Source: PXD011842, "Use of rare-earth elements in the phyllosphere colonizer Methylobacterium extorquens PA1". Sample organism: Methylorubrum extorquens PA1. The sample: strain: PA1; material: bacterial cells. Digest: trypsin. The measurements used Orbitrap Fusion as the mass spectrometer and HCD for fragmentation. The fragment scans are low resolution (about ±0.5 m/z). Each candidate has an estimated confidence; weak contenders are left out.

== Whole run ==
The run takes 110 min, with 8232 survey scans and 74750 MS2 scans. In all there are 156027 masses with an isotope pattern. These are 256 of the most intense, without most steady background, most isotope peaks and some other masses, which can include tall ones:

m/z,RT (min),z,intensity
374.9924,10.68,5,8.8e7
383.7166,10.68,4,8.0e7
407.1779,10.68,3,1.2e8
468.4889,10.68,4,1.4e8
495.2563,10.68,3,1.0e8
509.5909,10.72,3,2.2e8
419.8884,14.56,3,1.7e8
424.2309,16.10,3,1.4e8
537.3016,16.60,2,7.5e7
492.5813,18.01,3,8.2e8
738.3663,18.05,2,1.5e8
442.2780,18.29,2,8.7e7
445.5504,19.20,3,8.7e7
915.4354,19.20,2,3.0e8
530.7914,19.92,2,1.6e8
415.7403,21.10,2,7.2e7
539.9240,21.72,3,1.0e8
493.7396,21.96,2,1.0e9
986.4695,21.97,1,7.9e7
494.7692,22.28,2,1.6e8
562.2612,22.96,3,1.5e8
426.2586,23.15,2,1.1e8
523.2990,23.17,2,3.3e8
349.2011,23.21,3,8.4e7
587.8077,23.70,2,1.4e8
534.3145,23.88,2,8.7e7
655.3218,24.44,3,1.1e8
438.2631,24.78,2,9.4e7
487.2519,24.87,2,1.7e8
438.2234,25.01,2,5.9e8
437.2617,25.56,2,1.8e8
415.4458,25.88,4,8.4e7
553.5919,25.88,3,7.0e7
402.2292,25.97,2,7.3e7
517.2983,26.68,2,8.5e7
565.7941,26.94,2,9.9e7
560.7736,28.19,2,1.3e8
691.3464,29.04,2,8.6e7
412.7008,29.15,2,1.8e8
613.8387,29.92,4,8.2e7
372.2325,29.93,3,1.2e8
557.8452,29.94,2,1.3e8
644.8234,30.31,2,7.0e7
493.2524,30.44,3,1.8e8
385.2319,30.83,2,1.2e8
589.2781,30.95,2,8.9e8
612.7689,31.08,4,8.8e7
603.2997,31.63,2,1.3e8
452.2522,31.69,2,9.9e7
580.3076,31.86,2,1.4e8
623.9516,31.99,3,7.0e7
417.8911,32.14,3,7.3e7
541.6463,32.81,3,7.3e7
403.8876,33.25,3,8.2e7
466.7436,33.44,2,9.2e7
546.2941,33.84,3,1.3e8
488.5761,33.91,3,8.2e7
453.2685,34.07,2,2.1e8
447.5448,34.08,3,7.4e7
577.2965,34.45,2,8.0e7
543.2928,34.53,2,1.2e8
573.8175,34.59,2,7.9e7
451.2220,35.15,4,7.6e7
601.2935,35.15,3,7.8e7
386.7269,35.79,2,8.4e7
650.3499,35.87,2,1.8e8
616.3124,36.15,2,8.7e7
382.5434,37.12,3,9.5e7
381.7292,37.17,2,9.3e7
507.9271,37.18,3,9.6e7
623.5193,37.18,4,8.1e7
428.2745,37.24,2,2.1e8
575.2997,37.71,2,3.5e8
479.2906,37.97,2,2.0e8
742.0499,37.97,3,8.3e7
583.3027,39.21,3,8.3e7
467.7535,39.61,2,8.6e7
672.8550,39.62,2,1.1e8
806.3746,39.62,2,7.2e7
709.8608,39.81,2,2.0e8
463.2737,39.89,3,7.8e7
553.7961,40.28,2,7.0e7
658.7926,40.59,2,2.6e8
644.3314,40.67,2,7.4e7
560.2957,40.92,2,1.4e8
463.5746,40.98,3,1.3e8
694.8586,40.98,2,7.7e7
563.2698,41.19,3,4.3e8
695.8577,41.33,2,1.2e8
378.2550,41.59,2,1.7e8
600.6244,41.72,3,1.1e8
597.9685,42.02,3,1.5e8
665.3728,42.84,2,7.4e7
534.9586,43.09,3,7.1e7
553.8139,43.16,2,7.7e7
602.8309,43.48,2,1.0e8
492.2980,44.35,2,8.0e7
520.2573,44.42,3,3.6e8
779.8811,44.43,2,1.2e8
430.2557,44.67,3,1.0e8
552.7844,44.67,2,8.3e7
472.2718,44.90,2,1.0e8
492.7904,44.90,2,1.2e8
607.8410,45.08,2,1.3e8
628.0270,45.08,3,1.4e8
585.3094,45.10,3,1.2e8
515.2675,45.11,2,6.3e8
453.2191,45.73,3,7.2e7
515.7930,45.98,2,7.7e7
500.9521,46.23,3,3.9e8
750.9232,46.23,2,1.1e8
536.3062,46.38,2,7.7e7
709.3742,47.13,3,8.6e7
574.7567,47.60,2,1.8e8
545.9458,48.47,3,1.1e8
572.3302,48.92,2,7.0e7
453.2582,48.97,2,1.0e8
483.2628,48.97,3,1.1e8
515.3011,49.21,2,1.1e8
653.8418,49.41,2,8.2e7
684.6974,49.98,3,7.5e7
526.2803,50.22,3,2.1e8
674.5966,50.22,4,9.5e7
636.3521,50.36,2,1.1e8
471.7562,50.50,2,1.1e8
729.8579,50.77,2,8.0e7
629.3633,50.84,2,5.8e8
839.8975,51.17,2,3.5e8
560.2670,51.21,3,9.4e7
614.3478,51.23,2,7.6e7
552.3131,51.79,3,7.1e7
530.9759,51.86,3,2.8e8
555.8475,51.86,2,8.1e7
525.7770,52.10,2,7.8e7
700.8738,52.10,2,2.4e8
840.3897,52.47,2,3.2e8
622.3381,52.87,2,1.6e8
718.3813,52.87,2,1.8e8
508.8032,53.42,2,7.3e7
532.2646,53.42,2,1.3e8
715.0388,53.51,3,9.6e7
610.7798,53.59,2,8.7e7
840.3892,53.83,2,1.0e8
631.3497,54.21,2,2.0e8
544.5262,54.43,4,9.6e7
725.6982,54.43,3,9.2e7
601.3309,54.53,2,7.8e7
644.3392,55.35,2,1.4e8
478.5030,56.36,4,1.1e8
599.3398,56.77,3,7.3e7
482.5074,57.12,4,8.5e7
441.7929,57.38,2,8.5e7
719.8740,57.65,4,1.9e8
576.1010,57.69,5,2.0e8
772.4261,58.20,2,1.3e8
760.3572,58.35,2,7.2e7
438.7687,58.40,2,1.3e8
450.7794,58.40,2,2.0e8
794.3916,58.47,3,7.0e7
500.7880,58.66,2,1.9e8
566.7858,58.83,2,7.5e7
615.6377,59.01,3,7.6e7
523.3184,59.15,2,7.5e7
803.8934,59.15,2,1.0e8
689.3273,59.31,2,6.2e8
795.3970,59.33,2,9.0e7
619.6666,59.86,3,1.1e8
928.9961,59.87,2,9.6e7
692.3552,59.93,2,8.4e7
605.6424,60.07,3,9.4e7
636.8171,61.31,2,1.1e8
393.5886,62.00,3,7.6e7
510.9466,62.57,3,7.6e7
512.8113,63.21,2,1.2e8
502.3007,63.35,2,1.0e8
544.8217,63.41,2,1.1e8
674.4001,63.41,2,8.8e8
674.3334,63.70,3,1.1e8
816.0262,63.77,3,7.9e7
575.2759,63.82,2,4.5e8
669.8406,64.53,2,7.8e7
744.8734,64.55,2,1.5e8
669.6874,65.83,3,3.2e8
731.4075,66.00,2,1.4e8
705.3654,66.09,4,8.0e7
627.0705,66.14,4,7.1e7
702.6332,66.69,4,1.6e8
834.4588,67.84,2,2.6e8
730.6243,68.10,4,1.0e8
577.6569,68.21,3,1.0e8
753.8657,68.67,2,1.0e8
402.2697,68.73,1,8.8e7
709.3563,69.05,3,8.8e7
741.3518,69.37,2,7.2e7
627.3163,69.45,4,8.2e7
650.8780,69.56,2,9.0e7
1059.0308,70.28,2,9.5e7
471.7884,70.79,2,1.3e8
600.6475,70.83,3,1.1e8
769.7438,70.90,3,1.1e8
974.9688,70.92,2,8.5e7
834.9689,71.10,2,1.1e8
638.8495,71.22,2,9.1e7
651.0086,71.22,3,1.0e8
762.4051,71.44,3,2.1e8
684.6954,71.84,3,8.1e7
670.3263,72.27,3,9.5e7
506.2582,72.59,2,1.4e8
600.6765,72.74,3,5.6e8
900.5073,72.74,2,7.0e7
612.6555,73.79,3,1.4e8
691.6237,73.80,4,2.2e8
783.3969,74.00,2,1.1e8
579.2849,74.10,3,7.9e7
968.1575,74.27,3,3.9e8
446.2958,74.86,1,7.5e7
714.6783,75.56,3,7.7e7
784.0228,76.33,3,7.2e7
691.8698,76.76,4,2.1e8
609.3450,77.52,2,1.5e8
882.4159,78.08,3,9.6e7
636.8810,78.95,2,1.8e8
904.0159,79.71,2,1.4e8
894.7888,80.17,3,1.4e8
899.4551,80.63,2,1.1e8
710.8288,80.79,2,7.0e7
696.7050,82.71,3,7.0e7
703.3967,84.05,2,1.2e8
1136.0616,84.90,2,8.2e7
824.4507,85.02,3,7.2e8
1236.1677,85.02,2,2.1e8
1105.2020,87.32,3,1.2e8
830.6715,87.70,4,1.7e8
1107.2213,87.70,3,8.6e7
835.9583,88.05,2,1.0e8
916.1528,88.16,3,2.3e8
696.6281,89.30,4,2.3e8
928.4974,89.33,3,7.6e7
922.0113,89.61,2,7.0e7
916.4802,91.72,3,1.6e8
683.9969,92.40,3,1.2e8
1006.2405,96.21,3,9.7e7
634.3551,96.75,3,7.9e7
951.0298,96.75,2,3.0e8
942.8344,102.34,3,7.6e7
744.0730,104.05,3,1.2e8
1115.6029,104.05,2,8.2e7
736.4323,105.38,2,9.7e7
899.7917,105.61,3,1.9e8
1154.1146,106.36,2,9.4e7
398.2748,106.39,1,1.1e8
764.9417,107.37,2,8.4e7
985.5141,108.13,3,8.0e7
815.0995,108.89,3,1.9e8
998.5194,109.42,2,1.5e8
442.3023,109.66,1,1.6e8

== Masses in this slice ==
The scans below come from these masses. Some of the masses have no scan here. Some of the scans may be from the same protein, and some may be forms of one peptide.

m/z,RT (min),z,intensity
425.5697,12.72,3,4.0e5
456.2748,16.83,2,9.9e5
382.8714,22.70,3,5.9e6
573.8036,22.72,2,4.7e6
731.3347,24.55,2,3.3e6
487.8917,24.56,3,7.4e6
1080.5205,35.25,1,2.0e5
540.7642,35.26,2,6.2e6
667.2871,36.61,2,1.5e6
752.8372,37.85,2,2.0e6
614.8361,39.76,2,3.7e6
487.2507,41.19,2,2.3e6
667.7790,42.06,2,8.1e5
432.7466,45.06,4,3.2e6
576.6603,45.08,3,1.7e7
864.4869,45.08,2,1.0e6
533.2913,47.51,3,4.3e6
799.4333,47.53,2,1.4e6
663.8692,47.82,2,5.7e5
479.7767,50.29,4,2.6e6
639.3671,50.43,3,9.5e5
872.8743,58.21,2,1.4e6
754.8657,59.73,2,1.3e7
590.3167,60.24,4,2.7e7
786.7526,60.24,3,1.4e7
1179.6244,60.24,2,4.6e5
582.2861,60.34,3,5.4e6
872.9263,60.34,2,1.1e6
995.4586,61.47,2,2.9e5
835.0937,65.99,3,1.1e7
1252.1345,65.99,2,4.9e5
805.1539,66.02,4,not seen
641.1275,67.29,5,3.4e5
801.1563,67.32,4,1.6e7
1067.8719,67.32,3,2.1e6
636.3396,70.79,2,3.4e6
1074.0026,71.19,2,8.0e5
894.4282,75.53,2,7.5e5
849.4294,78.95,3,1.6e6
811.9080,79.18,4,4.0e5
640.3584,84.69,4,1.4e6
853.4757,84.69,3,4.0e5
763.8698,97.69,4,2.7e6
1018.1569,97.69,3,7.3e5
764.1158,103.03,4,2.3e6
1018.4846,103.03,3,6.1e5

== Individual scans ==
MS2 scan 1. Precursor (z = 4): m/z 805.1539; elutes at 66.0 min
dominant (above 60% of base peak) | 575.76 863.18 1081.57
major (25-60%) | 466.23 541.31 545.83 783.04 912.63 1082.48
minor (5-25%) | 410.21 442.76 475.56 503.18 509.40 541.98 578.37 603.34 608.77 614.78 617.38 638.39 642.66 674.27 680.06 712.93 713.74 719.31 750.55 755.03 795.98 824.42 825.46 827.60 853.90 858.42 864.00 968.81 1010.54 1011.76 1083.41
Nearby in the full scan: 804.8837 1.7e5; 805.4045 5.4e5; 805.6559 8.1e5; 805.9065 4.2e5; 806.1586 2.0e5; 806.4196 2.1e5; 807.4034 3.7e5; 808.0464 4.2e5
ID: M(+15.99)KETAESHLGQPVTQAVITVPAYFNDAQR [0.90]
Fragment assignments: b14^3+ at 509.40; y9^2+ at 541.31; b16^3+ at 575.76; y5 at 603.34; b11^2+ at 614.78; b13^2+ at 712.93; y6 at 750.55; y14^2+ at 783.04; b15^2+ at 827.60; b16^2+ at 863.18; b17^2+ at 912.63; b19-18^2+ at 1010.54; y9 at 1081.57; y9 isotope at 1082.48

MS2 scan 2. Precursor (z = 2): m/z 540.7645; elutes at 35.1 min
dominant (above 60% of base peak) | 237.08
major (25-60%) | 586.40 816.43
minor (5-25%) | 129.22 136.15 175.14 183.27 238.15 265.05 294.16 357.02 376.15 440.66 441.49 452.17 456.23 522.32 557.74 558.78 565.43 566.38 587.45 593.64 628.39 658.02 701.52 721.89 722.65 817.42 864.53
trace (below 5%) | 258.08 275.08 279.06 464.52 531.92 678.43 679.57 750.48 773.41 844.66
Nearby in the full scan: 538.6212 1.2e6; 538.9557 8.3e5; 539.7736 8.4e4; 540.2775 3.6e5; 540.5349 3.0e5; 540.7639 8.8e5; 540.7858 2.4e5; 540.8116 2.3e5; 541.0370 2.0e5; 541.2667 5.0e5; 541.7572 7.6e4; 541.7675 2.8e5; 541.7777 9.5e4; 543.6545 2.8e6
ID: TYDDPLTQK [0.99]
Fragment assignments: Y immonium at 136.15; a2 at 237.08; y2-17 at 258.08; b2 at 265.05; y2 at 275.08; y3 at 376.15; parent-18^2+ at 531.92; y5 at 586.40; y5 isotope at 587.45; y6 at 701.52; y7 at 816.43; y7 isotope at 817.42

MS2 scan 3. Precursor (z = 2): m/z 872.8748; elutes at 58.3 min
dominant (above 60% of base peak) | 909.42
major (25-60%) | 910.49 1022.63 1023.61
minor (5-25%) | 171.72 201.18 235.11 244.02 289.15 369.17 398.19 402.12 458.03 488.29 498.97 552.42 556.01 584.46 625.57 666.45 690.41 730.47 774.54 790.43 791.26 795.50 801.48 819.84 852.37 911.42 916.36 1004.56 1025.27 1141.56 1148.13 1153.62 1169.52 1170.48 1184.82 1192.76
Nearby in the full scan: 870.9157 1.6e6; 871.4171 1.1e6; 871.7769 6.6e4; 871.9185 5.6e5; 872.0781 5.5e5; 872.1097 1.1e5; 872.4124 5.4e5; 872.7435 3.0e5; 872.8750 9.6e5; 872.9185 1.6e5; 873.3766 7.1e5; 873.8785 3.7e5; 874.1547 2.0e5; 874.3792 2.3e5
ID: STNGDTFLGGEDFDNR [0.90]
Fragment assignments: y2 at 289.15; b5-17 at 458.03; y5 at 666.45; y6 at 795.50; y7 at 852.37; y8 at 909.42; y8 isotope at 910.49; y9-18 at 1004.56; y9 at 1022.63; y9 isotope at 1023.61; y10 at 1169.52

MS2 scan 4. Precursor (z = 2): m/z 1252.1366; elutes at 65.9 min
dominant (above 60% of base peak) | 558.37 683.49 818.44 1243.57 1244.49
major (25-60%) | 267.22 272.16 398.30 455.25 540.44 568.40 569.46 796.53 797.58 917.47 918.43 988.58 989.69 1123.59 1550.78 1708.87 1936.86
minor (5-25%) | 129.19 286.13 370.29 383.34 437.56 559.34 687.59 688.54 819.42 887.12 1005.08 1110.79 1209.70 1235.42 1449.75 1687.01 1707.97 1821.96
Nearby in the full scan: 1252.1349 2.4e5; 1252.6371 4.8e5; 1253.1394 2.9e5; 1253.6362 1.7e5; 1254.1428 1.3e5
ID: GKVIGIDLGTTNSC(+57.02)VAVMEGTQPR [0.90]
Fragment assignments: b3-18 at 267.22; y2 at 272.16; a4 at 370.29; y3-17 at 383.34; b4 at 398.30; b5 at 455.25; a6 at 540.44; y5 at 558.37; y5 isotope at 559.34; b6 at 568.40; b7 at 683.49; b8 at 796.53; y7 at 818.44; y7 isotope at 819.42; y8 at 917.47; y9 at 988.58; parent-18^2+ at 1243.57; y16 at 1707.97

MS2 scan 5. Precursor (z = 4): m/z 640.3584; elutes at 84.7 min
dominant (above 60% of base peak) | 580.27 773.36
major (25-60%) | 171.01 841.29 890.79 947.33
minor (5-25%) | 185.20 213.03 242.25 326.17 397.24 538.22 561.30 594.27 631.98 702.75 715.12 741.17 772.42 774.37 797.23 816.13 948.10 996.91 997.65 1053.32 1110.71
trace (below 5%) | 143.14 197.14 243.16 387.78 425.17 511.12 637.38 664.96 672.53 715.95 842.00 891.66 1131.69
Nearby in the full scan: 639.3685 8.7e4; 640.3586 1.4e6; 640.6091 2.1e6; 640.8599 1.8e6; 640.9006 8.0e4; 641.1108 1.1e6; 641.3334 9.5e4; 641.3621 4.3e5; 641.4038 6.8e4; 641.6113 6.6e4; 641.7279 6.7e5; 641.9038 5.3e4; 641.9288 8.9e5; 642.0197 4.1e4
ID: LGAPDLVLVHDAARPFVDEALIAR [0.99]
Fragment assignments: a2 at 143.14; b2 at 171.01; b3 at 242.25; y15^3+ at 561.30; y16^3+ at 594.27; y17^3+ at 631.98; y18^3+ at 664.96; y6 at 672.53; y19^3+ at 702.75; y13^2+ or b14^2+ at 715.12; y20^3+ at 741.17; y14^2+ at 772.42; y21^3+ at 773.36; y23^3+ at 816.13; y15^2+ at 841.29; y16^2+ at 890.79; y17^2+ at 947.33; y18^2+ at 996.91; b10-18 at 997.65; y19^2+ at 1053.32; y20^2+ at 1110.71

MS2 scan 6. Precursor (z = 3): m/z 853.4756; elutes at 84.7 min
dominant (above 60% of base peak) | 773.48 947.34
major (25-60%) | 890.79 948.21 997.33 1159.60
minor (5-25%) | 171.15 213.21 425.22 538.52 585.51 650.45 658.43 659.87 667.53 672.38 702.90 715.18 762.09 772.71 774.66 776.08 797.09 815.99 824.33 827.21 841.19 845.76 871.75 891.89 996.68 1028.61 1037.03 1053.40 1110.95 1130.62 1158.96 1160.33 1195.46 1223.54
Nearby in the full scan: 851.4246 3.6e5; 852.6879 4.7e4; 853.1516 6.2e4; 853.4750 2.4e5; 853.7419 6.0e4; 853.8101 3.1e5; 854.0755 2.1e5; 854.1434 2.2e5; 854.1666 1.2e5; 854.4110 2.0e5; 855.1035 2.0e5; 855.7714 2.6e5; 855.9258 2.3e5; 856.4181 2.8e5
Same neutral mass as scan 5, in a different charge state and at about the same time. Recurring here: that scan's y15^2+, y16^2+, y17^2+, y18^2+, y19^2+, y20^2+, y21^3+ and y23^3+.
ID: LGAPDLVLVHDAARPFVDEALIAR [0.99]
Fragment assignments: b2 at 171.15; y6 at 672.38; y13^2+ or b14^2+ at 715.18; y14^2+ at 772.71; y21^3+ at 773.48; y22^3+ at 797.09; y23^3+ at 815.99; y15^2+ at 841.19; y16^2+ at 890.79; y17^2+ at 947.34; y18^2+ at 996.68; y19^2+ at 1053.40; y20^2+ at 1110.95; y10 or b11 at 1130.62; y21^2+ at 1159.60; y23^2+ at 1223.54

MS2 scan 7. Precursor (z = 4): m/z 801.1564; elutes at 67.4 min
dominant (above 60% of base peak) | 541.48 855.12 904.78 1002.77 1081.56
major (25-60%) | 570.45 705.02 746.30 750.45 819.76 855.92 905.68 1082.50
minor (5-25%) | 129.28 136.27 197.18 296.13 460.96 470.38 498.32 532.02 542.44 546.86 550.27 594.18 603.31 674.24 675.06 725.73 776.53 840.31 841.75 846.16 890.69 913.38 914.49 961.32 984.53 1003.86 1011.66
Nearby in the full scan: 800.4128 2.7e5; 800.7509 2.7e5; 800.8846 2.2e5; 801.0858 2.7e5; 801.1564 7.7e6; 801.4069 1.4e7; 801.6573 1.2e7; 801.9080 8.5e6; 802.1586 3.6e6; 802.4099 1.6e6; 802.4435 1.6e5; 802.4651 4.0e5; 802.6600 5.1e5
Relative to scan 1, this peptide measures about 15.99 Da lighter. The peaks in common include that scan's y5, y6, y9 and y9^2+. Shifted by that mass, divided by the ion's charge: scan 1's b13^2+ to 705.02, b15^2+ to 819.76, b16^2+ to 855.12, b16^3+ to 570.45, b17^2+ to 904.78.
ID: MKETAESHLGQPVTQAVITVPAYFNDAQR [0.90]
Fragment assignments: Y immonium at 136.27; y9^2+ at 541.48; b15^3+ at 546.86; b16^3+ at 570.45; y5 at 603.31; b19^3+ at 675.06; b13^2+ at 705.02; y6 at 750.45; b15^2+ at 819.76; b16-18^2+ at 846.16; b16^2+ at 855.12; b17^2+ at 904.78; y7 at 913.38; b18^2+ at 961.32; y8 at 984.53; b19-18^2+ at 1002.77; b19^2+ at 1011.66; y9 at 1081.56; y9 isotope at 1082.50

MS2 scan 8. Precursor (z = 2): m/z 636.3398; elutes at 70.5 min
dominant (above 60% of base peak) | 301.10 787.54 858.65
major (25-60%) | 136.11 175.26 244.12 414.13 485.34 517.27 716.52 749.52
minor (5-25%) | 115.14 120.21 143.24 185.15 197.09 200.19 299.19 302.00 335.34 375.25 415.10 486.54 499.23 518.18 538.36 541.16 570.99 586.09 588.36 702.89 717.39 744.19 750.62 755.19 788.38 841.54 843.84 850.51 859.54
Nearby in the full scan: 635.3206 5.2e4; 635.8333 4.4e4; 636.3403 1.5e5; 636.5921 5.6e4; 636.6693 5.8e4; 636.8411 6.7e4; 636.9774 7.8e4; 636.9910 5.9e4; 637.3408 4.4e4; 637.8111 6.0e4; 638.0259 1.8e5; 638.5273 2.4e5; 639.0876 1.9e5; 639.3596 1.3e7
ID: (+43.01)-AEGLAAQAAATVR [0.90]
Fragment assignments: b1 at 115.14; y1 at 175.26; b2 at 244.12; b3 at 301.10; y3 at 375.25; b4 at 414.13; b4 isotope at 415.10; b5 at 485.34; y5-18 at 499.23; y5 at 517.27; b6-18 at 538.36; y6 at 588.36; y7 at 716.52; y7 isotope at 717.39; b8 at 755.19; y8 at 787.54; y8 isotope at 788.38; y9-17 at 841.54; y9 at 858.65; y9 isotope at 859.54

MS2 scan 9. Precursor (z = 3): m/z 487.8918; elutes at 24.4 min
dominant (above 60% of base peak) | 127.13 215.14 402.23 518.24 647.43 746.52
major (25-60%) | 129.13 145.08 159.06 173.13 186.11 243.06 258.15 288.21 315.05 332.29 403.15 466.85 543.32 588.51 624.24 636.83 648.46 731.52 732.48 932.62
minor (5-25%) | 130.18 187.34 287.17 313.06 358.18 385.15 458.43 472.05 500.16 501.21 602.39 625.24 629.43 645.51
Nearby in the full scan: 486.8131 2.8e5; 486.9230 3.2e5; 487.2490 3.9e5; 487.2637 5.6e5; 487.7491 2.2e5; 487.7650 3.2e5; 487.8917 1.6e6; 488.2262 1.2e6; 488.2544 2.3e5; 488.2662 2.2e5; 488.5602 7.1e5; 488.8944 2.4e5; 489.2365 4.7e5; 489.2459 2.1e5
ID: GDNGDAWVEADGKK [0.99]
Fragment assignments: y1-18 at 129.13; a2 at 145.08; W immonium at 159.06; b2 at 173.13; b3 at 287.17; y3 at 332.29; y8^2+ at 466.85; y5 at 518.24; y11^2+ at 588.51; y6-18 at 629.43; y12^2+ at 645.51; y6 at 647.43; y6 isotope at 648.46; y7 at 746.52; y8 at 932.62

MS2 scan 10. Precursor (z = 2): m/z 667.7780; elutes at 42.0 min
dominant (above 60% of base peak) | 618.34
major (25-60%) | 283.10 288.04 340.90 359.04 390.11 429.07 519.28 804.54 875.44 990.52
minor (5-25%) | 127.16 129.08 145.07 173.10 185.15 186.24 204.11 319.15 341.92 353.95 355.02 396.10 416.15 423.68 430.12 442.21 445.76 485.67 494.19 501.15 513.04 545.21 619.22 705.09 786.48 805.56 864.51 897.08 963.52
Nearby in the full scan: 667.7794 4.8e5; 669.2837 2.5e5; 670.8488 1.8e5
ID: GDN(+0.98)GDAWVEADGK [0.98]
Fragment assignments: y1-18 at 129.08; a2 at 145.07; b2 at 173.10; y2-18 at 186.24; y2 at 204.11; b3 at 288.04; y3 at 319.15; y4 at 390.11; b5-18 at 442.21; y5 at 519.28; y6 at 618.34; y6 isotope at 619.22; y7 at 804.54; y7 isotope at 805.56; y8 at 875.44; y9 at 990.52

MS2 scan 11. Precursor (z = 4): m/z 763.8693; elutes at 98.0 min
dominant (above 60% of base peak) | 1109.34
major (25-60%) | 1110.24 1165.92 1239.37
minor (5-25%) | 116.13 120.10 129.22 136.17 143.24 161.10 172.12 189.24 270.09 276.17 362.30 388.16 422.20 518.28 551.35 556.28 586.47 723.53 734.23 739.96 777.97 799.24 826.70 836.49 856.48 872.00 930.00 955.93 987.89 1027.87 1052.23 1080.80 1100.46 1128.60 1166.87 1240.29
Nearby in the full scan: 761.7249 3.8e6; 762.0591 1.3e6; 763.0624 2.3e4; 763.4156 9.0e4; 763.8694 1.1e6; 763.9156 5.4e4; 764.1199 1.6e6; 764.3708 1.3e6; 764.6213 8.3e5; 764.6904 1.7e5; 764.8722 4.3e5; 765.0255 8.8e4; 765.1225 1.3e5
ID: STNGDTFLGGEDFDNRVVEYLTAEFKK [0.99]
Fragment assignments: F immonium at 120.10; y1-18 at 129.22; Y immonium at 136.17; a2 at 161.10; b2 at 189.24; y4^2+ at 276.17; y6^2+ or b7^2+ at 362.30; y3 at 422.20; y4 at 551.35; y6 at 723.53; y19^3+ at 739.96; y13^2+ at 799.24; y21^3+ at 826.70; y7 or b8 at 836.49; y14^2+ at 856.48; y15^2+ at 930.00; y25^3+ at 955.93; y16^2+ at 987.89; b19^2+ at 1027.87; y17^2+ at 1052.23; y18^2+ at 1080.80; y19^2+ or b20^2+ at 1109.34; y9 at 1128.60; y20^2+ or b21^2+ at 1165.92; y21^2+ at 1239.37

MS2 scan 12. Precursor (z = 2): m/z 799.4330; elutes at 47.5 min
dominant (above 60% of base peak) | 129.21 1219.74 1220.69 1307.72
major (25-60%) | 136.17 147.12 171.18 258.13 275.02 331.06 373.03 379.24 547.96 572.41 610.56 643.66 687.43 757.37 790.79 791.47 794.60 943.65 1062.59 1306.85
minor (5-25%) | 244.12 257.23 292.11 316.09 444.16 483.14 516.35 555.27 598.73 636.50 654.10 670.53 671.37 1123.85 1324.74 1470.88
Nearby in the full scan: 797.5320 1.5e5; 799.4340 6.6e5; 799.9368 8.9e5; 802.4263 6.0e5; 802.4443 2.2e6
ID: KYSPSQISAFTLQK [0.99]
Fragment assignments: y1-18 at 129.21; Y immonium at 136.17; y1 at 147.12; y2-18 at 257.23; y2-17 at 258.13; y2 or b2-17 at 275.02; b2 at 292.11; b3 at 379.24; b10^2+ at 555.27; y11^2+ at 610.56; y5 at 636.50; y12^2+ at 654.10; parent-18^2+ at 790.79; y7 at 794.60; y11 at 1219.74; y12 at 1306.85

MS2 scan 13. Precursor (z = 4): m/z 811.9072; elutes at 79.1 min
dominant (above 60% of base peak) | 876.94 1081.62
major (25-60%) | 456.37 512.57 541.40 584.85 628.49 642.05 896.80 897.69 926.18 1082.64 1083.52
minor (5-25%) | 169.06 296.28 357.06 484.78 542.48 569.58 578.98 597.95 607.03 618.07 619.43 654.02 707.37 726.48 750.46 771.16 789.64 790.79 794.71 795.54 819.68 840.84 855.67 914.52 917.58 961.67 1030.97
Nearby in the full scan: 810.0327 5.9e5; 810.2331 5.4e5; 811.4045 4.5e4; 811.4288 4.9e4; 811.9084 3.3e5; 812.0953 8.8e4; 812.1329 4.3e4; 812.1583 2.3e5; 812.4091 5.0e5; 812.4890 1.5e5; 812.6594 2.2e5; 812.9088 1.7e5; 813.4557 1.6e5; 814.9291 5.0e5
ID: none found

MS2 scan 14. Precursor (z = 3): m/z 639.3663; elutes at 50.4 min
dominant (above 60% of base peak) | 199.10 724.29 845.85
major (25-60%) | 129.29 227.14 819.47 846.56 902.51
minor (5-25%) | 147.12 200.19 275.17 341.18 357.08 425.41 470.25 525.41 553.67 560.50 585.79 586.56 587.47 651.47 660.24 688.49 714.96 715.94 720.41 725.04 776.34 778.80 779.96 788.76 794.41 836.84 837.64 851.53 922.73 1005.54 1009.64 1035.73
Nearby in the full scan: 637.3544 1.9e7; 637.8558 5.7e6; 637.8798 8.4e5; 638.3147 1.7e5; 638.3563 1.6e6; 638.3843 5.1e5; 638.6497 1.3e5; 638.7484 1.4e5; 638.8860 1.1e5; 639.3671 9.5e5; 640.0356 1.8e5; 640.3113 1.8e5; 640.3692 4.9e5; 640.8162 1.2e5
ID: IINEPTAAALAYGLDKKK [0.99]
Fragment assignments: y1 at 147.12; a2 at 199.10; b2 at 227.14; y2 at 275.17; b3 at 341.18; b4 at 470.25; y6 at 688.49; y14-18^2+ at 714.96; y14^2+ at 724.29; y15^2+ at 788.76; y16^2+ at 845.85; y7 at 851.53; y9 at 1035.73

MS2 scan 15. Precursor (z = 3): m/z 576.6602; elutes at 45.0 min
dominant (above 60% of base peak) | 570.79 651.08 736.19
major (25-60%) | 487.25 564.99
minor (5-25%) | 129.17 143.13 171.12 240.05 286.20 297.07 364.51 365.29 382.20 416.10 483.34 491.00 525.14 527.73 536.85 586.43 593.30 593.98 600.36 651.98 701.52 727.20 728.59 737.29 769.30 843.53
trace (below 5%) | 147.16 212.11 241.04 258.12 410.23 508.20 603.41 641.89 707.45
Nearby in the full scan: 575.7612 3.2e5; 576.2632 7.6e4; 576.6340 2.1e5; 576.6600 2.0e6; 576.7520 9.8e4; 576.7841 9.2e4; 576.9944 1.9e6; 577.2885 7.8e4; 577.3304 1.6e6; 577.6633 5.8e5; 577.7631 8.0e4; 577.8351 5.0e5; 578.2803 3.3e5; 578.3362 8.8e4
ID: EQGIDLTKDKLALQR [0.99]
Fragment assignments: b2-18 at 240.05; b2 at 258.12; y2-17 at 286.20; b3-18 at 297.07; b4-18 at 410.23; y3 at 416.10; y4 at 487.25; y13^3+ at 491.00; b5-18 at 525.14; y9-18^2+ or y14-18^3+ at 527.73; y9^2+ at 536.85; b10^2+ at 564.99; parent-18^3+ at 570.79; y10^2+ at 593.30; y5 at 600.36; y11-18^2+ at 641.89; y11^2+ at 651.08; y12^2+ at 707.45; y6 at 728.59; y13^2+ at 736.19; y7 at 843.53

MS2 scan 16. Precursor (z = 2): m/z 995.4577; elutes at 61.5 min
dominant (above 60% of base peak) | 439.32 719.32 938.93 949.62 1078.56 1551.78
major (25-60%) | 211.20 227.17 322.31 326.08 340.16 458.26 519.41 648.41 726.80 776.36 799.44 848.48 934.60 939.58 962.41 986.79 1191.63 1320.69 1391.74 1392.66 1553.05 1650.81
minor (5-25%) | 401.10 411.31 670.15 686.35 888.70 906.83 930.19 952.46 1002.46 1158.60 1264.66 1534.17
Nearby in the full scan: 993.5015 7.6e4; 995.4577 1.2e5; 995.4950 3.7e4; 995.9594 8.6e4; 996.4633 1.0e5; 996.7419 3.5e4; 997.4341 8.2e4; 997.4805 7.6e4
ID: LPEVC(+57.02)AELETEAETNER [0.99]
Fragment assignments: b2 at 211.20; b3-18 at 322.31; b3 at 340.16; a4 at 411.31; b4 at 439.32; y4 at 519.41; y5 at 648.41; y6 at 719.32; y13^2+ at 776.36; b7 at 799.44; y7 at 848.48; y16-18^2+ at 930.19; y16^2+ at 938.93; y8 at 949.62; parent-18^2+ at 986.79; y9 at 1078.56; y10 at 1191.63; y11 at 1320.69; y12 at 1391.74; y13 at 1551.78; y14 at 1650.81

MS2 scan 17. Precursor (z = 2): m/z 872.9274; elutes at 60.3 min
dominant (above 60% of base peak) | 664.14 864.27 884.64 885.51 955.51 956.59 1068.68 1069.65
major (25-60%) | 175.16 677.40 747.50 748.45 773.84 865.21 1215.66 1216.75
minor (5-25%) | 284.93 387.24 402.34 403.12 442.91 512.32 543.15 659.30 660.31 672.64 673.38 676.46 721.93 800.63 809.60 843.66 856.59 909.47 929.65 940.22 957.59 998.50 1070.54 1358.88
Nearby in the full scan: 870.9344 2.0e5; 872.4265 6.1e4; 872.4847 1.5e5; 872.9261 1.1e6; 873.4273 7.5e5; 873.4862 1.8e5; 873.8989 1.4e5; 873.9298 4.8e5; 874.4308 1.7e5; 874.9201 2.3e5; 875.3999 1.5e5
ID: GAASDQFLAHAC(+57.02)ELVR [0.99]
Fragment assignments: y1 at 175.16; y3 at 387.24; b5 at 402.34; b6-18 at 512.32; b7-18 at 659.30; y11^2+ at 672.64; y5 at 676.46; b7 at 677.40; y6 at 747.50; y13^2+ at 773.84; b9-18 at 843.66; parent-18^2+ at 864.27; y7 at 884.64; y7 isotope at 885.51; y8 at 955.51; b10 at 998.50; y9 at 1068.68; b11 at 1069.65; b11 isotope at 1070.54; y10 at 1215.66; b13 at 1358.88

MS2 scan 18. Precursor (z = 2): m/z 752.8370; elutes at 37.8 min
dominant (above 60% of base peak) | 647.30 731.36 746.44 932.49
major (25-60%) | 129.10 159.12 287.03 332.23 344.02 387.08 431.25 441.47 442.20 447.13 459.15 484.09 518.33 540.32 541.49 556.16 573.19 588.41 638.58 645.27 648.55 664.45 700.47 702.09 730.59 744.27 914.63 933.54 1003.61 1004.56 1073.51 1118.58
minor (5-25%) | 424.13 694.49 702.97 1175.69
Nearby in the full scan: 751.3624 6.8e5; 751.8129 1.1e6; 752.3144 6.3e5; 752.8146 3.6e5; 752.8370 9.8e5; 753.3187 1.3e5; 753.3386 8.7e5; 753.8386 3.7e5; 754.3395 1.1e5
Against scan 9, this peptide measures about 43.01 Da heavier. Shared peaks include that scan's y3, y5, y6, y7, y8, y11^2+ and y12^2+.
ID: (+43.01)-GDNGDAWVEADGKK [0.70]
Fragment assignments: y1-18 at 129.10; W immonium at 159.12; y3 at 332.23; b4 at 387.08; y4 at 447.13; b5-18 at 484.09; y5 at 518.33; b6-17 at 556.16; b6 at 573.19; y11^2+ at 588.41; y12^2+ at 645.27; y6 at 647.30; y7 at 746.44; y8 at 932.49; y8 isotope at 933.54; y9 at 1003.61; y9 isotope at 1004.56; y10 at 1118.58; y11 at 1175.69

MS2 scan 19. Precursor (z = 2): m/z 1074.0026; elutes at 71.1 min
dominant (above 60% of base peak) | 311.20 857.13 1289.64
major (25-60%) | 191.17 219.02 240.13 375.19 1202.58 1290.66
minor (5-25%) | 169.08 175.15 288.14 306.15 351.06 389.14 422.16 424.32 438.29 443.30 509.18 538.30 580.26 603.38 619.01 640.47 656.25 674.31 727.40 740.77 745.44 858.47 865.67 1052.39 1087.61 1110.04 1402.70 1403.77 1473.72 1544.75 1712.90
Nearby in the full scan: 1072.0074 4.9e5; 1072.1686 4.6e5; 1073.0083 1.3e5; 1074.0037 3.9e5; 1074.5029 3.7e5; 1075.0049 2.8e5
ID: AFSEPAAAISDDTMTTYVTR [0.99]
Fragment assignments: y1 at 175.15; a2 at 191.17; b2 at 219.02; b3-18 at 288.14; b3 at 306.15; y3 at 375.19; y4 at 538.30; b6 at 603.38; b7-18 at 656.25; b7 at 674.31; b8-18 at 727.40; b8 at 745.44; y16^2+ at 857.13; b9 at 858.47; y9 at 1087.61; y10 at 1202.58; y11 at 1289.64; y11 isotope at 1290.66; y12 at 1402.70; y13 at 1473.72; y14 at 1544.75; y16 at 1712.90

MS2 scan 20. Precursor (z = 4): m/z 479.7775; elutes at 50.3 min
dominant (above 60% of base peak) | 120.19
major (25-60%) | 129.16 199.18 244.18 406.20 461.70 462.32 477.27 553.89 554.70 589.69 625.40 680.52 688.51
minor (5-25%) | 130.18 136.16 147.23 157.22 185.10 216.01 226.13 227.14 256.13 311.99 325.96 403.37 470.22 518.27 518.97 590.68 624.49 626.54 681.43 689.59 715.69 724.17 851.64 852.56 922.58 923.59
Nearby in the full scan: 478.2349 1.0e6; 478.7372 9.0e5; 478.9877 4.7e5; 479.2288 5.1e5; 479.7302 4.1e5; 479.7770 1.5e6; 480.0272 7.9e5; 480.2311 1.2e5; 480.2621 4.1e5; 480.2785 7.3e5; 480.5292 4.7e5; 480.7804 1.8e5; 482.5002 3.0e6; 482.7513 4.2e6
Same neutral mass as scan 14, at another charge and at about the same time. The peaks in common include scan 14's b4, y1, y6, y7 and y14^2+.
ID: IINEPTAAALAYGLDKKK [0.99]
Fragment assignments: y1-18 at 129.16; Y immonium at 136.16; y1 at 147.23; a2 at 199.18; y3 at 403.37; b4 at 470.22; y4 at 518.27; y10^2+ at 553.89; y11^2+ at 589.69; y6 at 688.51; y6 isotope at 689.59; y14^2+ at 724.17; y7 at 851.64; y8 at 922.58

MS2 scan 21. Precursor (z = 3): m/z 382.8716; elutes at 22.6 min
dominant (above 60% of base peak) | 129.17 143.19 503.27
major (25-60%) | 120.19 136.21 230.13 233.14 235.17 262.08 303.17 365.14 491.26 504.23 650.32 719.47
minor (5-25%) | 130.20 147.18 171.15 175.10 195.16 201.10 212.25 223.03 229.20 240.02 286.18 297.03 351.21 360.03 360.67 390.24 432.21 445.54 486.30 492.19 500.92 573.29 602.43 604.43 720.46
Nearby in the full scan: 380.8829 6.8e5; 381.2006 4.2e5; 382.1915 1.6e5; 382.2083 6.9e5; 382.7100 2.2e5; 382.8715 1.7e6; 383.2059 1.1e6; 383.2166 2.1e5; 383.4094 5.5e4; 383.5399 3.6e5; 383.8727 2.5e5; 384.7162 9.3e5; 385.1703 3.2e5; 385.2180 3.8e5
Against scan 15, the neutral mass is about 581.37 Da lighter. Shifted by that mass, divided by the ion's charge: scan 15's y6 to 147.18 (y1 here), y7 to 262.08 (y2 here), y11^2+ to 360.67 (y6^2+ here), y13^2+ to 445.54 (y8^2+ here).
ID: EQGIDLTKDK [0.99]
Fragment assignments: y1-18 at 129.17; y1 at 147.18; a2 at 230.13; b2-18 at 240.02; y2 at 262.08; b3-18 at 297.03; y5^2+ at 303.17; y6^2+ at 360.67; y3 at 390.24; y8^2+ at 445.54; y4 at 491.26; y4 isotope at 492.19; b9^2+ at 500.92; y5 at 604.43; y6 at 719.47; y6 isotope at 720.46

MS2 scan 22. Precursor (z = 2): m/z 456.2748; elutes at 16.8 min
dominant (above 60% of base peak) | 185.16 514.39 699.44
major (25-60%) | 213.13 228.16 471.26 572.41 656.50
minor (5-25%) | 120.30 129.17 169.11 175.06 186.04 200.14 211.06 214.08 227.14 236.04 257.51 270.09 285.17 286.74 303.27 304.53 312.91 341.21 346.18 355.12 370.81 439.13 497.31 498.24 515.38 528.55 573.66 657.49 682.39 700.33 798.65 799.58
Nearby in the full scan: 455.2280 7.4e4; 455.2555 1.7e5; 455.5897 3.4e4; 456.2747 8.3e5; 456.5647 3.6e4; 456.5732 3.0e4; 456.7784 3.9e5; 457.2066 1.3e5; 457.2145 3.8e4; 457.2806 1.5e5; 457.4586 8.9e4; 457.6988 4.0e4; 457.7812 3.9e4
ID: LVGQPAK(+43.01)R [0.90]
Fragment assignments: y1 at 175.06; a2 at 185.16; b2 at 213.13; b3 at 270.09; y2 at 346.18; y4-17 at 497.31; y4-17 isotope at 498.24; y4 at 514.39; y4 isotope at 515.38; y6-17 at 682.39; y6 at 699.44; y6 isotope at 700.33; y7 at 798.65

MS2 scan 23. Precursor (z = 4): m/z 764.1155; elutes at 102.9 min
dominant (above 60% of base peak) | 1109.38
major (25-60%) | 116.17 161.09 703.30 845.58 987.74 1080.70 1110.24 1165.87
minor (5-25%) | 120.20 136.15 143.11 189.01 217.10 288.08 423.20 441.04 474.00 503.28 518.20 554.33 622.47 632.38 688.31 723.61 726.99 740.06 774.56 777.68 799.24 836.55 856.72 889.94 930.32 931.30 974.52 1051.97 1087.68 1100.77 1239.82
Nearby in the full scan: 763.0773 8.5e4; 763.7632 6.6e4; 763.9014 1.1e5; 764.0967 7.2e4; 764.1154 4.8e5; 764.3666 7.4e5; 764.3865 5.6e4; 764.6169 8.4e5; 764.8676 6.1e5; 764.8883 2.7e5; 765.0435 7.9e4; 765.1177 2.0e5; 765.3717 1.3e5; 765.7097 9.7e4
ID: STNGDTFLGGEDFDN(+0.98)RVVEYLTAEFKK [0.40]; STN(+0.98)GDTFLGGEDFDNRVVEYLTAEFKK [0.15]
Positional isomers that this scan does not fully resolve.
Fragment assignments under the best match: F immonium at 120.20; Y immonium at 136.15; a2 at 161.09; y5 at 622.47; y6 at 723.61; b15-18^2+ at 777.68; y7 or b8 at 836.55; y18^2+ at 1080.70; b20-18^2+ or y19-18^2+ at 1100.77; b20^2+ or y19^2+ at 1109.38; b21^2+ or y20^2+ at 1165.87; y21^2+ at 1239.82

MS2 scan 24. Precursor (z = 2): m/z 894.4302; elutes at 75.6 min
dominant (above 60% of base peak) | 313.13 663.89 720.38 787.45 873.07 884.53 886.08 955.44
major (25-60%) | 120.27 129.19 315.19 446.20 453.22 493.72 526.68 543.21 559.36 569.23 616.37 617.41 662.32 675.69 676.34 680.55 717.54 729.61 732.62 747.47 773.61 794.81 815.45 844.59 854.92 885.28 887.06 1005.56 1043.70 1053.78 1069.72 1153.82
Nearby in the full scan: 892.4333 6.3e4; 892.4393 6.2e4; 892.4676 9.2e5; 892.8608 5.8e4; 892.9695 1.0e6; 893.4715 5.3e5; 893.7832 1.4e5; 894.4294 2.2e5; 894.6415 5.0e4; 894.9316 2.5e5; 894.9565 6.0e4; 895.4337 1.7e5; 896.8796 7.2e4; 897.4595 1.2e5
ID: no peptide assigned

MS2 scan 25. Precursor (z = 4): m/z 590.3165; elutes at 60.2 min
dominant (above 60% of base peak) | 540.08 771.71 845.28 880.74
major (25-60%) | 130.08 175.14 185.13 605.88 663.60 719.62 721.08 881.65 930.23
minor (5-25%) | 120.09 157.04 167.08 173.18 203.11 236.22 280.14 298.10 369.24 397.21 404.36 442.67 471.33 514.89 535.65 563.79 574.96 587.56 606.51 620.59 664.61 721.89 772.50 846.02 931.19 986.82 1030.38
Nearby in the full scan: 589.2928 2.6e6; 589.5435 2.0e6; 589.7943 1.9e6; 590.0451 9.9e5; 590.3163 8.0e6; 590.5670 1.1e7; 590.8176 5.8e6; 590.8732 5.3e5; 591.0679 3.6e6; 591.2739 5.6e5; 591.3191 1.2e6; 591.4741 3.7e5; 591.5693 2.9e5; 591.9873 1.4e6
ID: TTPSIVAFTDDGERLVGQPAKR [0.99]
Fragment assignments: F immonium at 120.09; y1-18 at 157.04; y1 at 175.14; b2-18 at 185.13; b2 at 203.11; y4^2+ at 236.22; b4-18 at 369.24; y11^3+ at 404.36; y12^3+ at 442.67; y4 at 471.33; y14^3+ at 514.89; y15^3+ at 563.79; b11^2+ at 574.96; y16^3+ at 587.56; y11^2+ at 605.88; y17^3+ at 620.59; y12^2+ at 663.60; y20^3+ at 719.62; y13^2+ at 721.08; y14^2+ at 771.71; y15^2+ at 845.28; y16^2+ or b17^2+ at 880.74; y17^2+ at 930.23; y18^2+ at 986.82; y19^2+ at 1030.38

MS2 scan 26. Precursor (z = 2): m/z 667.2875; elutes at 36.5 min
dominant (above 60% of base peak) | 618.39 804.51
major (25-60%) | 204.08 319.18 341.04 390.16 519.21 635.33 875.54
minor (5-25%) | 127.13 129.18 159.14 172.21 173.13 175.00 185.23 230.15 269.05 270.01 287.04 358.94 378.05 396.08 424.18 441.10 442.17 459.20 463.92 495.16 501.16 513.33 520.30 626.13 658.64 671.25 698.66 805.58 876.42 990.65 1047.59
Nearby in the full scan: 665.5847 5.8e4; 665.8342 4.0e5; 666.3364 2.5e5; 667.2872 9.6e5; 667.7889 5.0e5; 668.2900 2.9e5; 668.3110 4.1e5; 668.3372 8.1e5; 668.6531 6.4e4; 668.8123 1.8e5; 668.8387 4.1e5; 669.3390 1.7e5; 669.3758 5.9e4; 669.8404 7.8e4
Relative to scan 10, this peptide measures about 0.98 Da lighter. Shared peaks include that scan's y2, y3, y4, y5, y6, y7, y8 and y9.
ID: GDNGDAWVEADGK [0.99]
Fragment assignments: y1-18 at 129.18; W immonium at 159.14; b2 at 173.13; y2 at 204.08; b3-18 at 269.05; b3 at 287.04; y3 at 319.18; y4 at 390.16; b5-18 at 441.10; b5-17 at 442.17; b5 at 459.20; b6-17 at 513.33; y5 at 519.21; y5 isotope at 520.30; y6 at 618.39; parent-18^2+ at 658.64; y7 at 804.51; y7 isotope at 805.58; y8 at 875.54; y8 isotope at 876.42; y9 at 990.65; y10 at 1047.59

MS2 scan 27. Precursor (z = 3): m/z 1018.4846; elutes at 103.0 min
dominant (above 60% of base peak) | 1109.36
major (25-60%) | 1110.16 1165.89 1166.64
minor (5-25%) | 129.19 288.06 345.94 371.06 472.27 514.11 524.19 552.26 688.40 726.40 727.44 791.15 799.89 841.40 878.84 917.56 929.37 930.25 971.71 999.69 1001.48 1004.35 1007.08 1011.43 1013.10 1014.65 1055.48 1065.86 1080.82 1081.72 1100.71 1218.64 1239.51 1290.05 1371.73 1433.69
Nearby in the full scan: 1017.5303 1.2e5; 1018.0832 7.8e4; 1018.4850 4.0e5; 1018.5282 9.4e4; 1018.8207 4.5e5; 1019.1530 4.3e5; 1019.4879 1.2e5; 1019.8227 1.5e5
Relative to scan 11, this peptide measures about 0.98 Da heavier. Shared peaks include that scan's y15^2+, y18^2+ and y21^2+.
ID: STNGDTFLGGEDFDN(+0.98)RVVEYLTAEFKK [0.50]
Fragment assignments: y1-18 at 129.19; y13^2+ at 799.89; y15^2+ at 930.25; y8 at 999.69; y18^2+ at 1080.82; b20^2+ or y19^2+ at 1109.36; b21^2+ or y20^2+ at 1165.89; y21^2+ at 1239.51; y22^2+ at 1290.05

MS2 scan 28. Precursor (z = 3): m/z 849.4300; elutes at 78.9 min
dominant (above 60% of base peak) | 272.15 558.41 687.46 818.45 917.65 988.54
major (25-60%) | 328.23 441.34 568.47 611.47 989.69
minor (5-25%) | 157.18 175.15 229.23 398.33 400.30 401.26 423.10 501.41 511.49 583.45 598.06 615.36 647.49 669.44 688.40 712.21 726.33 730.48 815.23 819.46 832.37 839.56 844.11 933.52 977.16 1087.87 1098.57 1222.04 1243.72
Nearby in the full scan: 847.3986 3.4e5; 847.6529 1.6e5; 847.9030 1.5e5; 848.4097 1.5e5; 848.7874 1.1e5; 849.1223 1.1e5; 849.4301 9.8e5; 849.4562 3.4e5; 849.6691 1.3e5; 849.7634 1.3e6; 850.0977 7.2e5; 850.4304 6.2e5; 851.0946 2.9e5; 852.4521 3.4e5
Relative to scan 4, this peptide measures about 43.01 Da heavier. The peaks in common include that scan's y2, y5, y7, y8 and y9. Shifted by that mass: scan 4's b4 to 441.34, b6 to 611.47, b7 to 726.33, b8 to 839.56.
ID: (+43.01)-GKVIGIDLGTTNSC(+57.02)VAVMEGTQPR [0.70]; GK(+43.01)VIGIDLGTTNSC(+57.02)VAVMEGTQPR [0.15]
Positional isomers that this scan does not fully resolve.
Fragment assignments under the best match: y1-18 at 157.18; y1 at 175.15; b2 at 229.23; y2 at 272.15; b3 at 328.23; y3 at 400.30; b4 at 441.34; y4 at 501.41; y5 at 558.41; a6 at 583.45; b12-18^2+ at 598.06; b6 at 611.47; y6-18 at 669.44; y6 at 687.46; y6 isotope at 688.40; b7 at 726.33; b14^2+ at 730.48; y7 at 818.45; y7 isotope at 819.46; b8 at 839.56; y8 at 917.65; y9 at 988.54; y9 isotope at 989.69; b11 at 1098.57

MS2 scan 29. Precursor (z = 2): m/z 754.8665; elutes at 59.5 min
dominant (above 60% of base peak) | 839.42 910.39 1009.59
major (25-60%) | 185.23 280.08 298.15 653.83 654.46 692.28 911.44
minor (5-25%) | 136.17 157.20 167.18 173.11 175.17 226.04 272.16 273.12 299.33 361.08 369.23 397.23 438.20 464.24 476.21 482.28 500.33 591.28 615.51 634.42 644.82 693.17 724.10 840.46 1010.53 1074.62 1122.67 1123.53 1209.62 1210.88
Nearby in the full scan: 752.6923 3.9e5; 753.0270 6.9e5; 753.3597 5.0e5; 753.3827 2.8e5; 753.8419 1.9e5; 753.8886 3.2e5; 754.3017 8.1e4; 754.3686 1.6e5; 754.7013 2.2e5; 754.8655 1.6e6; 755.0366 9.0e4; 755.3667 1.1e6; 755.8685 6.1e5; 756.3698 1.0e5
ID: TTPSIVAFTDDGER [0.99]
Fragment assignments: y1-18 at 157.20; y1 or a2 at 175.17; b2-18 at 185.23; a3 at 272.16; y3 at 361.08; b4-18 at 369.23; y4 at 476.21; b5-18 at 482.28; b5 at 500.33; y5 at 591.28; y12-18^2+ at 644.82; y12^2+ at 653.83; y6 at 692.28; y6 isotope at 693.17; y7 at 839.42; y7 isotope at 840.46; y8 at 910.39; y8 isotope at 911.44; y9 at 1009.59; y9 isotope at 1010.53; y10 at 1122.67; y10 isotope at 1123.53; y11 at 1209.62

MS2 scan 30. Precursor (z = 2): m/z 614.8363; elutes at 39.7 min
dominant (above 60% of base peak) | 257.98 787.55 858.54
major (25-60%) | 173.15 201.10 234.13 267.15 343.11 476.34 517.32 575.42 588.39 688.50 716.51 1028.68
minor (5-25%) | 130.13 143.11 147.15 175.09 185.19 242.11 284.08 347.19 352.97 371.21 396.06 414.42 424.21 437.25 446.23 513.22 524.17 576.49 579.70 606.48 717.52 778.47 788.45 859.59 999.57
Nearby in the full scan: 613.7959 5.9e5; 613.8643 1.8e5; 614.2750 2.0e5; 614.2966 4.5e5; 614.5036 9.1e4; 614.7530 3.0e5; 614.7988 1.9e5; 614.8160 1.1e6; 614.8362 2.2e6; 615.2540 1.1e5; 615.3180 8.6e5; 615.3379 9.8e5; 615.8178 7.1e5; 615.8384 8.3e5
Compared with scan 8, this peptide measures about 43.01 Da lighter. Shared peaks include that scan's y1, y5, y6, y7, y8 and y9. Shifted by that mass: that scan's b2 to 201.10, b3 to 257.98, b4 to 371.21.
ID: AEGLAAQAAATVR [0.99]
Fragment assignments: a2 at 173.15; y1 at 175.09; b2 at 201.10; b3 at 257.98; b4 at 371.21; b5-18 at 424.21; y4 at 446.23; b6 at 513.22; y5 at 517.32; y6 at 588.39; y7 at 716.51; y7 isotope at 717.52; y8 at 787.55; y8 isotope at 788.45; y9 at 858.54; y9 isotope at 859.59; y11 at 1028.68

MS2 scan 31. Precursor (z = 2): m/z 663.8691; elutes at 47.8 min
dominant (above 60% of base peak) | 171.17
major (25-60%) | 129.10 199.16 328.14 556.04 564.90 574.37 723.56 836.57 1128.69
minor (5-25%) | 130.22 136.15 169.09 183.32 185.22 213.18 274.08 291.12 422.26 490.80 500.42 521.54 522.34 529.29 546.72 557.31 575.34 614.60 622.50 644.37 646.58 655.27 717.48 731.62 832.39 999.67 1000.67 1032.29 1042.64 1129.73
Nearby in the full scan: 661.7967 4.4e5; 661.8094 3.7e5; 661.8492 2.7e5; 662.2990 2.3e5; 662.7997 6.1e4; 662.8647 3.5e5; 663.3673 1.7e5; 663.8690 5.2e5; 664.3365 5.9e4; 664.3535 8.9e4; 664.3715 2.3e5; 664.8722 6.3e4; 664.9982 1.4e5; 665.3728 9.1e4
Against scan 11, this peptide measures about 1725.72 Da lighter. The peaks in common include scan 11's y3, y6 and y9.
ID: VVEYLTAEFKK [0.99]
Fragment assignments: y1-18 at 129.10; Y immonium at 136.15; a2 at 171.17; b2 at 199.16; b3 at 328.14; y3 at 422.26; y8^2+ at 500.42; y9-18^2+ at 556.04; y9^2+ at 564.90; y10^2+ at 614.60; y5 at 622.50; parent-18^2+ at 655.27; y6 at 723.56; y7 at 836.57; y8 at 999.67; y8 isotope at 1000.67; y9 at 1128.69; y9 isotope at 1129.73

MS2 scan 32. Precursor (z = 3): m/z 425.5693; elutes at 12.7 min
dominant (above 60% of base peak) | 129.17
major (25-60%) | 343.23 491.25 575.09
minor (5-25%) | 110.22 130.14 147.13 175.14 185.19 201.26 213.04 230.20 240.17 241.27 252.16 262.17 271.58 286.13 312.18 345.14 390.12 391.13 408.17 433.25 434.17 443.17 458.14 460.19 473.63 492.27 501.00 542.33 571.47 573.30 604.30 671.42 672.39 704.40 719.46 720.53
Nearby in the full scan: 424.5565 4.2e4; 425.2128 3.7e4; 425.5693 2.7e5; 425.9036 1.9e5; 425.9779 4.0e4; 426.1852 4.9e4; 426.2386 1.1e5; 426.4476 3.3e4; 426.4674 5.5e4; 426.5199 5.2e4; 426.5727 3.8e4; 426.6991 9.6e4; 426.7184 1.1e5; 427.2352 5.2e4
Relative to scan 21, the neutral mass is about 128.09 Da heavier. Recurring here: scan 21's y1, y2, y3, y4, y5 and y6.
ID: KEQGIDLTKDK [0.99]
Fragment assignments: y1-18 at 129.17; y1 at 147.13; a2 at 230.20; b2-18 at 240.17; y2 at 262.17; y3 at 390.12; b4 at 443.17; y4 at 491.25; y4 isotope at 492.27; y5 at 604.30; b6 at 671.42; y6 at 719.46

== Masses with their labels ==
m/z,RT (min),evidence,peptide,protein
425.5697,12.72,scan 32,KEQGIDLTKDK,dnaK
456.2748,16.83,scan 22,LVGQPAK(+43.01)R,dnaK
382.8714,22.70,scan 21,EQGIDLTKDK,dnaK
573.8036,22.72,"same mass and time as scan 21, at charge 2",EQGIDLTKDK,dnaK
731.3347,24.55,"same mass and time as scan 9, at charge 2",GDNGDAWVEADGKK,dnaK
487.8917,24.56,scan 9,GDNGDAWVEADGKK,dnaK
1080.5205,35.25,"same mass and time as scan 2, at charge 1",TYDDPLTQK,dnaK
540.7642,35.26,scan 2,TYDDPLTQK,dnaK
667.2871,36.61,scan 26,GDNGDAWVEADGK,dnaK
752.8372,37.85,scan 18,(+43.01)-GDNGDAWVEADGKK (uncertain),"dnaK, if the peptide is right"
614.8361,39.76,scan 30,AEGLAAQAAATVR,ispDF
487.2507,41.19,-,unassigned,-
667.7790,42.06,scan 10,GDN(+0.98)GDAWVEADGK,dnaK
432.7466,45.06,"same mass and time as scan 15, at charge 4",EQGIDLTKDKLALQR,dnaK
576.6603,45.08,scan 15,EQGIDLTKDKLALQR,dnaK
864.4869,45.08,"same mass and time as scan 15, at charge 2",EQGIDLTKDKLALQR,dnaK
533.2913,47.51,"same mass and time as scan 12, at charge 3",KYSPSQISAFTLQK,dnaK
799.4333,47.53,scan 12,KYSPSQISAFTLQK,dnaK
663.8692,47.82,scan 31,VVEYLTAEFKK,dnaK
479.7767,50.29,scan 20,IINEPTAAALAYGLDKKK,dnaK
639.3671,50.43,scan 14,IINEPTAAALAYGLDKKK,dnaK
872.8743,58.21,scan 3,STNGDTFLGGEDFDNR,dnaK
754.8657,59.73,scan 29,TTPSIVAFTDDGER,dnaK
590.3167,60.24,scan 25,TTPSIVAFTDDGERLVGQPAKR,dnaK
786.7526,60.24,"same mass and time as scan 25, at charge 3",TTPSIVAFTDDGERLVGQPAKR,dnaK
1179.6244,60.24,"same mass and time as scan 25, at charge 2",TTPSIVAFTDDGERLVGQPAKR,dnaK
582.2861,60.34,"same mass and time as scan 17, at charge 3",GAASDQFLAHAC(+57.02)ELVR,ispDF
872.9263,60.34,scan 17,GAASDQFLAHAC(+57.02)ELVR,ispDF
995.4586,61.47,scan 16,LPEVC(+57.02)AELETEAETNER,ispDF
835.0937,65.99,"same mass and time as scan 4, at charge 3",GKVIGIDLGTTNSC(+57.02)VAVMEGTQPR,dnaK
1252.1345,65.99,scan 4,GKVIGIDLGTTNSC(+57.02)VAVMEGTQPR,dnaK
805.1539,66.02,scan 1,M(+15.99)KETAESHLGQPVTQAVITVPAYFNDAQR,dnaK
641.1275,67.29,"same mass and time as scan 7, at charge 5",MKETAESHLGQPVTQAVITVPAYFNDAQR,dnaK
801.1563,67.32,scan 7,MKETAESHLGQPVTQAVITVPAYFNDAQR,dnaK
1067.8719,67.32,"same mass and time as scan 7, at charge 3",MKETAESHLGQPVTQAVITVPAYFNDAQR,dnaK
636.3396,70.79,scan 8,(+43.01)-AEGLAAQAAATVR,ispDF
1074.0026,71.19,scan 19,AFSEPAAAISDDTMTTYVTR,ispDF
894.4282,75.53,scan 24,unassigned,-
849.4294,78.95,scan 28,(+43.01)-GKVIGIDLGTTNSC(+57.02)VAVMEGTQPR (site uncertain),dnaK
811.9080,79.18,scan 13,unassigned,-
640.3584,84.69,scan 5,LGAPDLVLVHDAARPFVDEALIAR,ispDF
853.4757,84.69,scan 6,LGAPDLVLVHDAARPFVDEALIAR,ispDF
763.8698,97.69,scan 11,STNGDTFLGGEDFDNRVVEYLTAEFKK,dnaK
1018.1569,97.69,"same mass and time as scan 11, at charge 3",STNGDTFLGGEDFDNRVVEYLTAEFKK,dnaK
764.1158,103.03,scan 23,STNGDTFLGGEDFDN(+0.98)RVVEYLTAEFKK (only a guess),"dnaK, if the peptide is right"
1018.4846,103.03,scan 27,STNGDTFLGGEDFDN(+0.98)RVVEYLTAEFKK (uncertain),"dnaK, if the peptide is right"

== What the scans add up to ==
- Scans 1, 2, 3, 4, 7, 9, 10, 11, 12, 14, 15, 20, 21, 22, 25, 26, 28, 29, 31 and 32: 16 peptides of Chaperone protein DnaK (dnaK, A9W6R7, Methylorubrum extorquens). These scans cover residues 2-25, 35-56, 76-84, 96-151, 168-185 and 215-256 of its 639 residues. Scans 18, 23 and 27 may belong here too.
- Scans 5, 6, 8, 16, 17, 19 and 30: 5 peptides of Bifunctional enzyme IspD/IspF (ispDF, A0AAX3WBI1, Methylorubrum extorquens). These scans cover residues 115-138, 253-272, 340-355 and 413-442 of its 444 residues.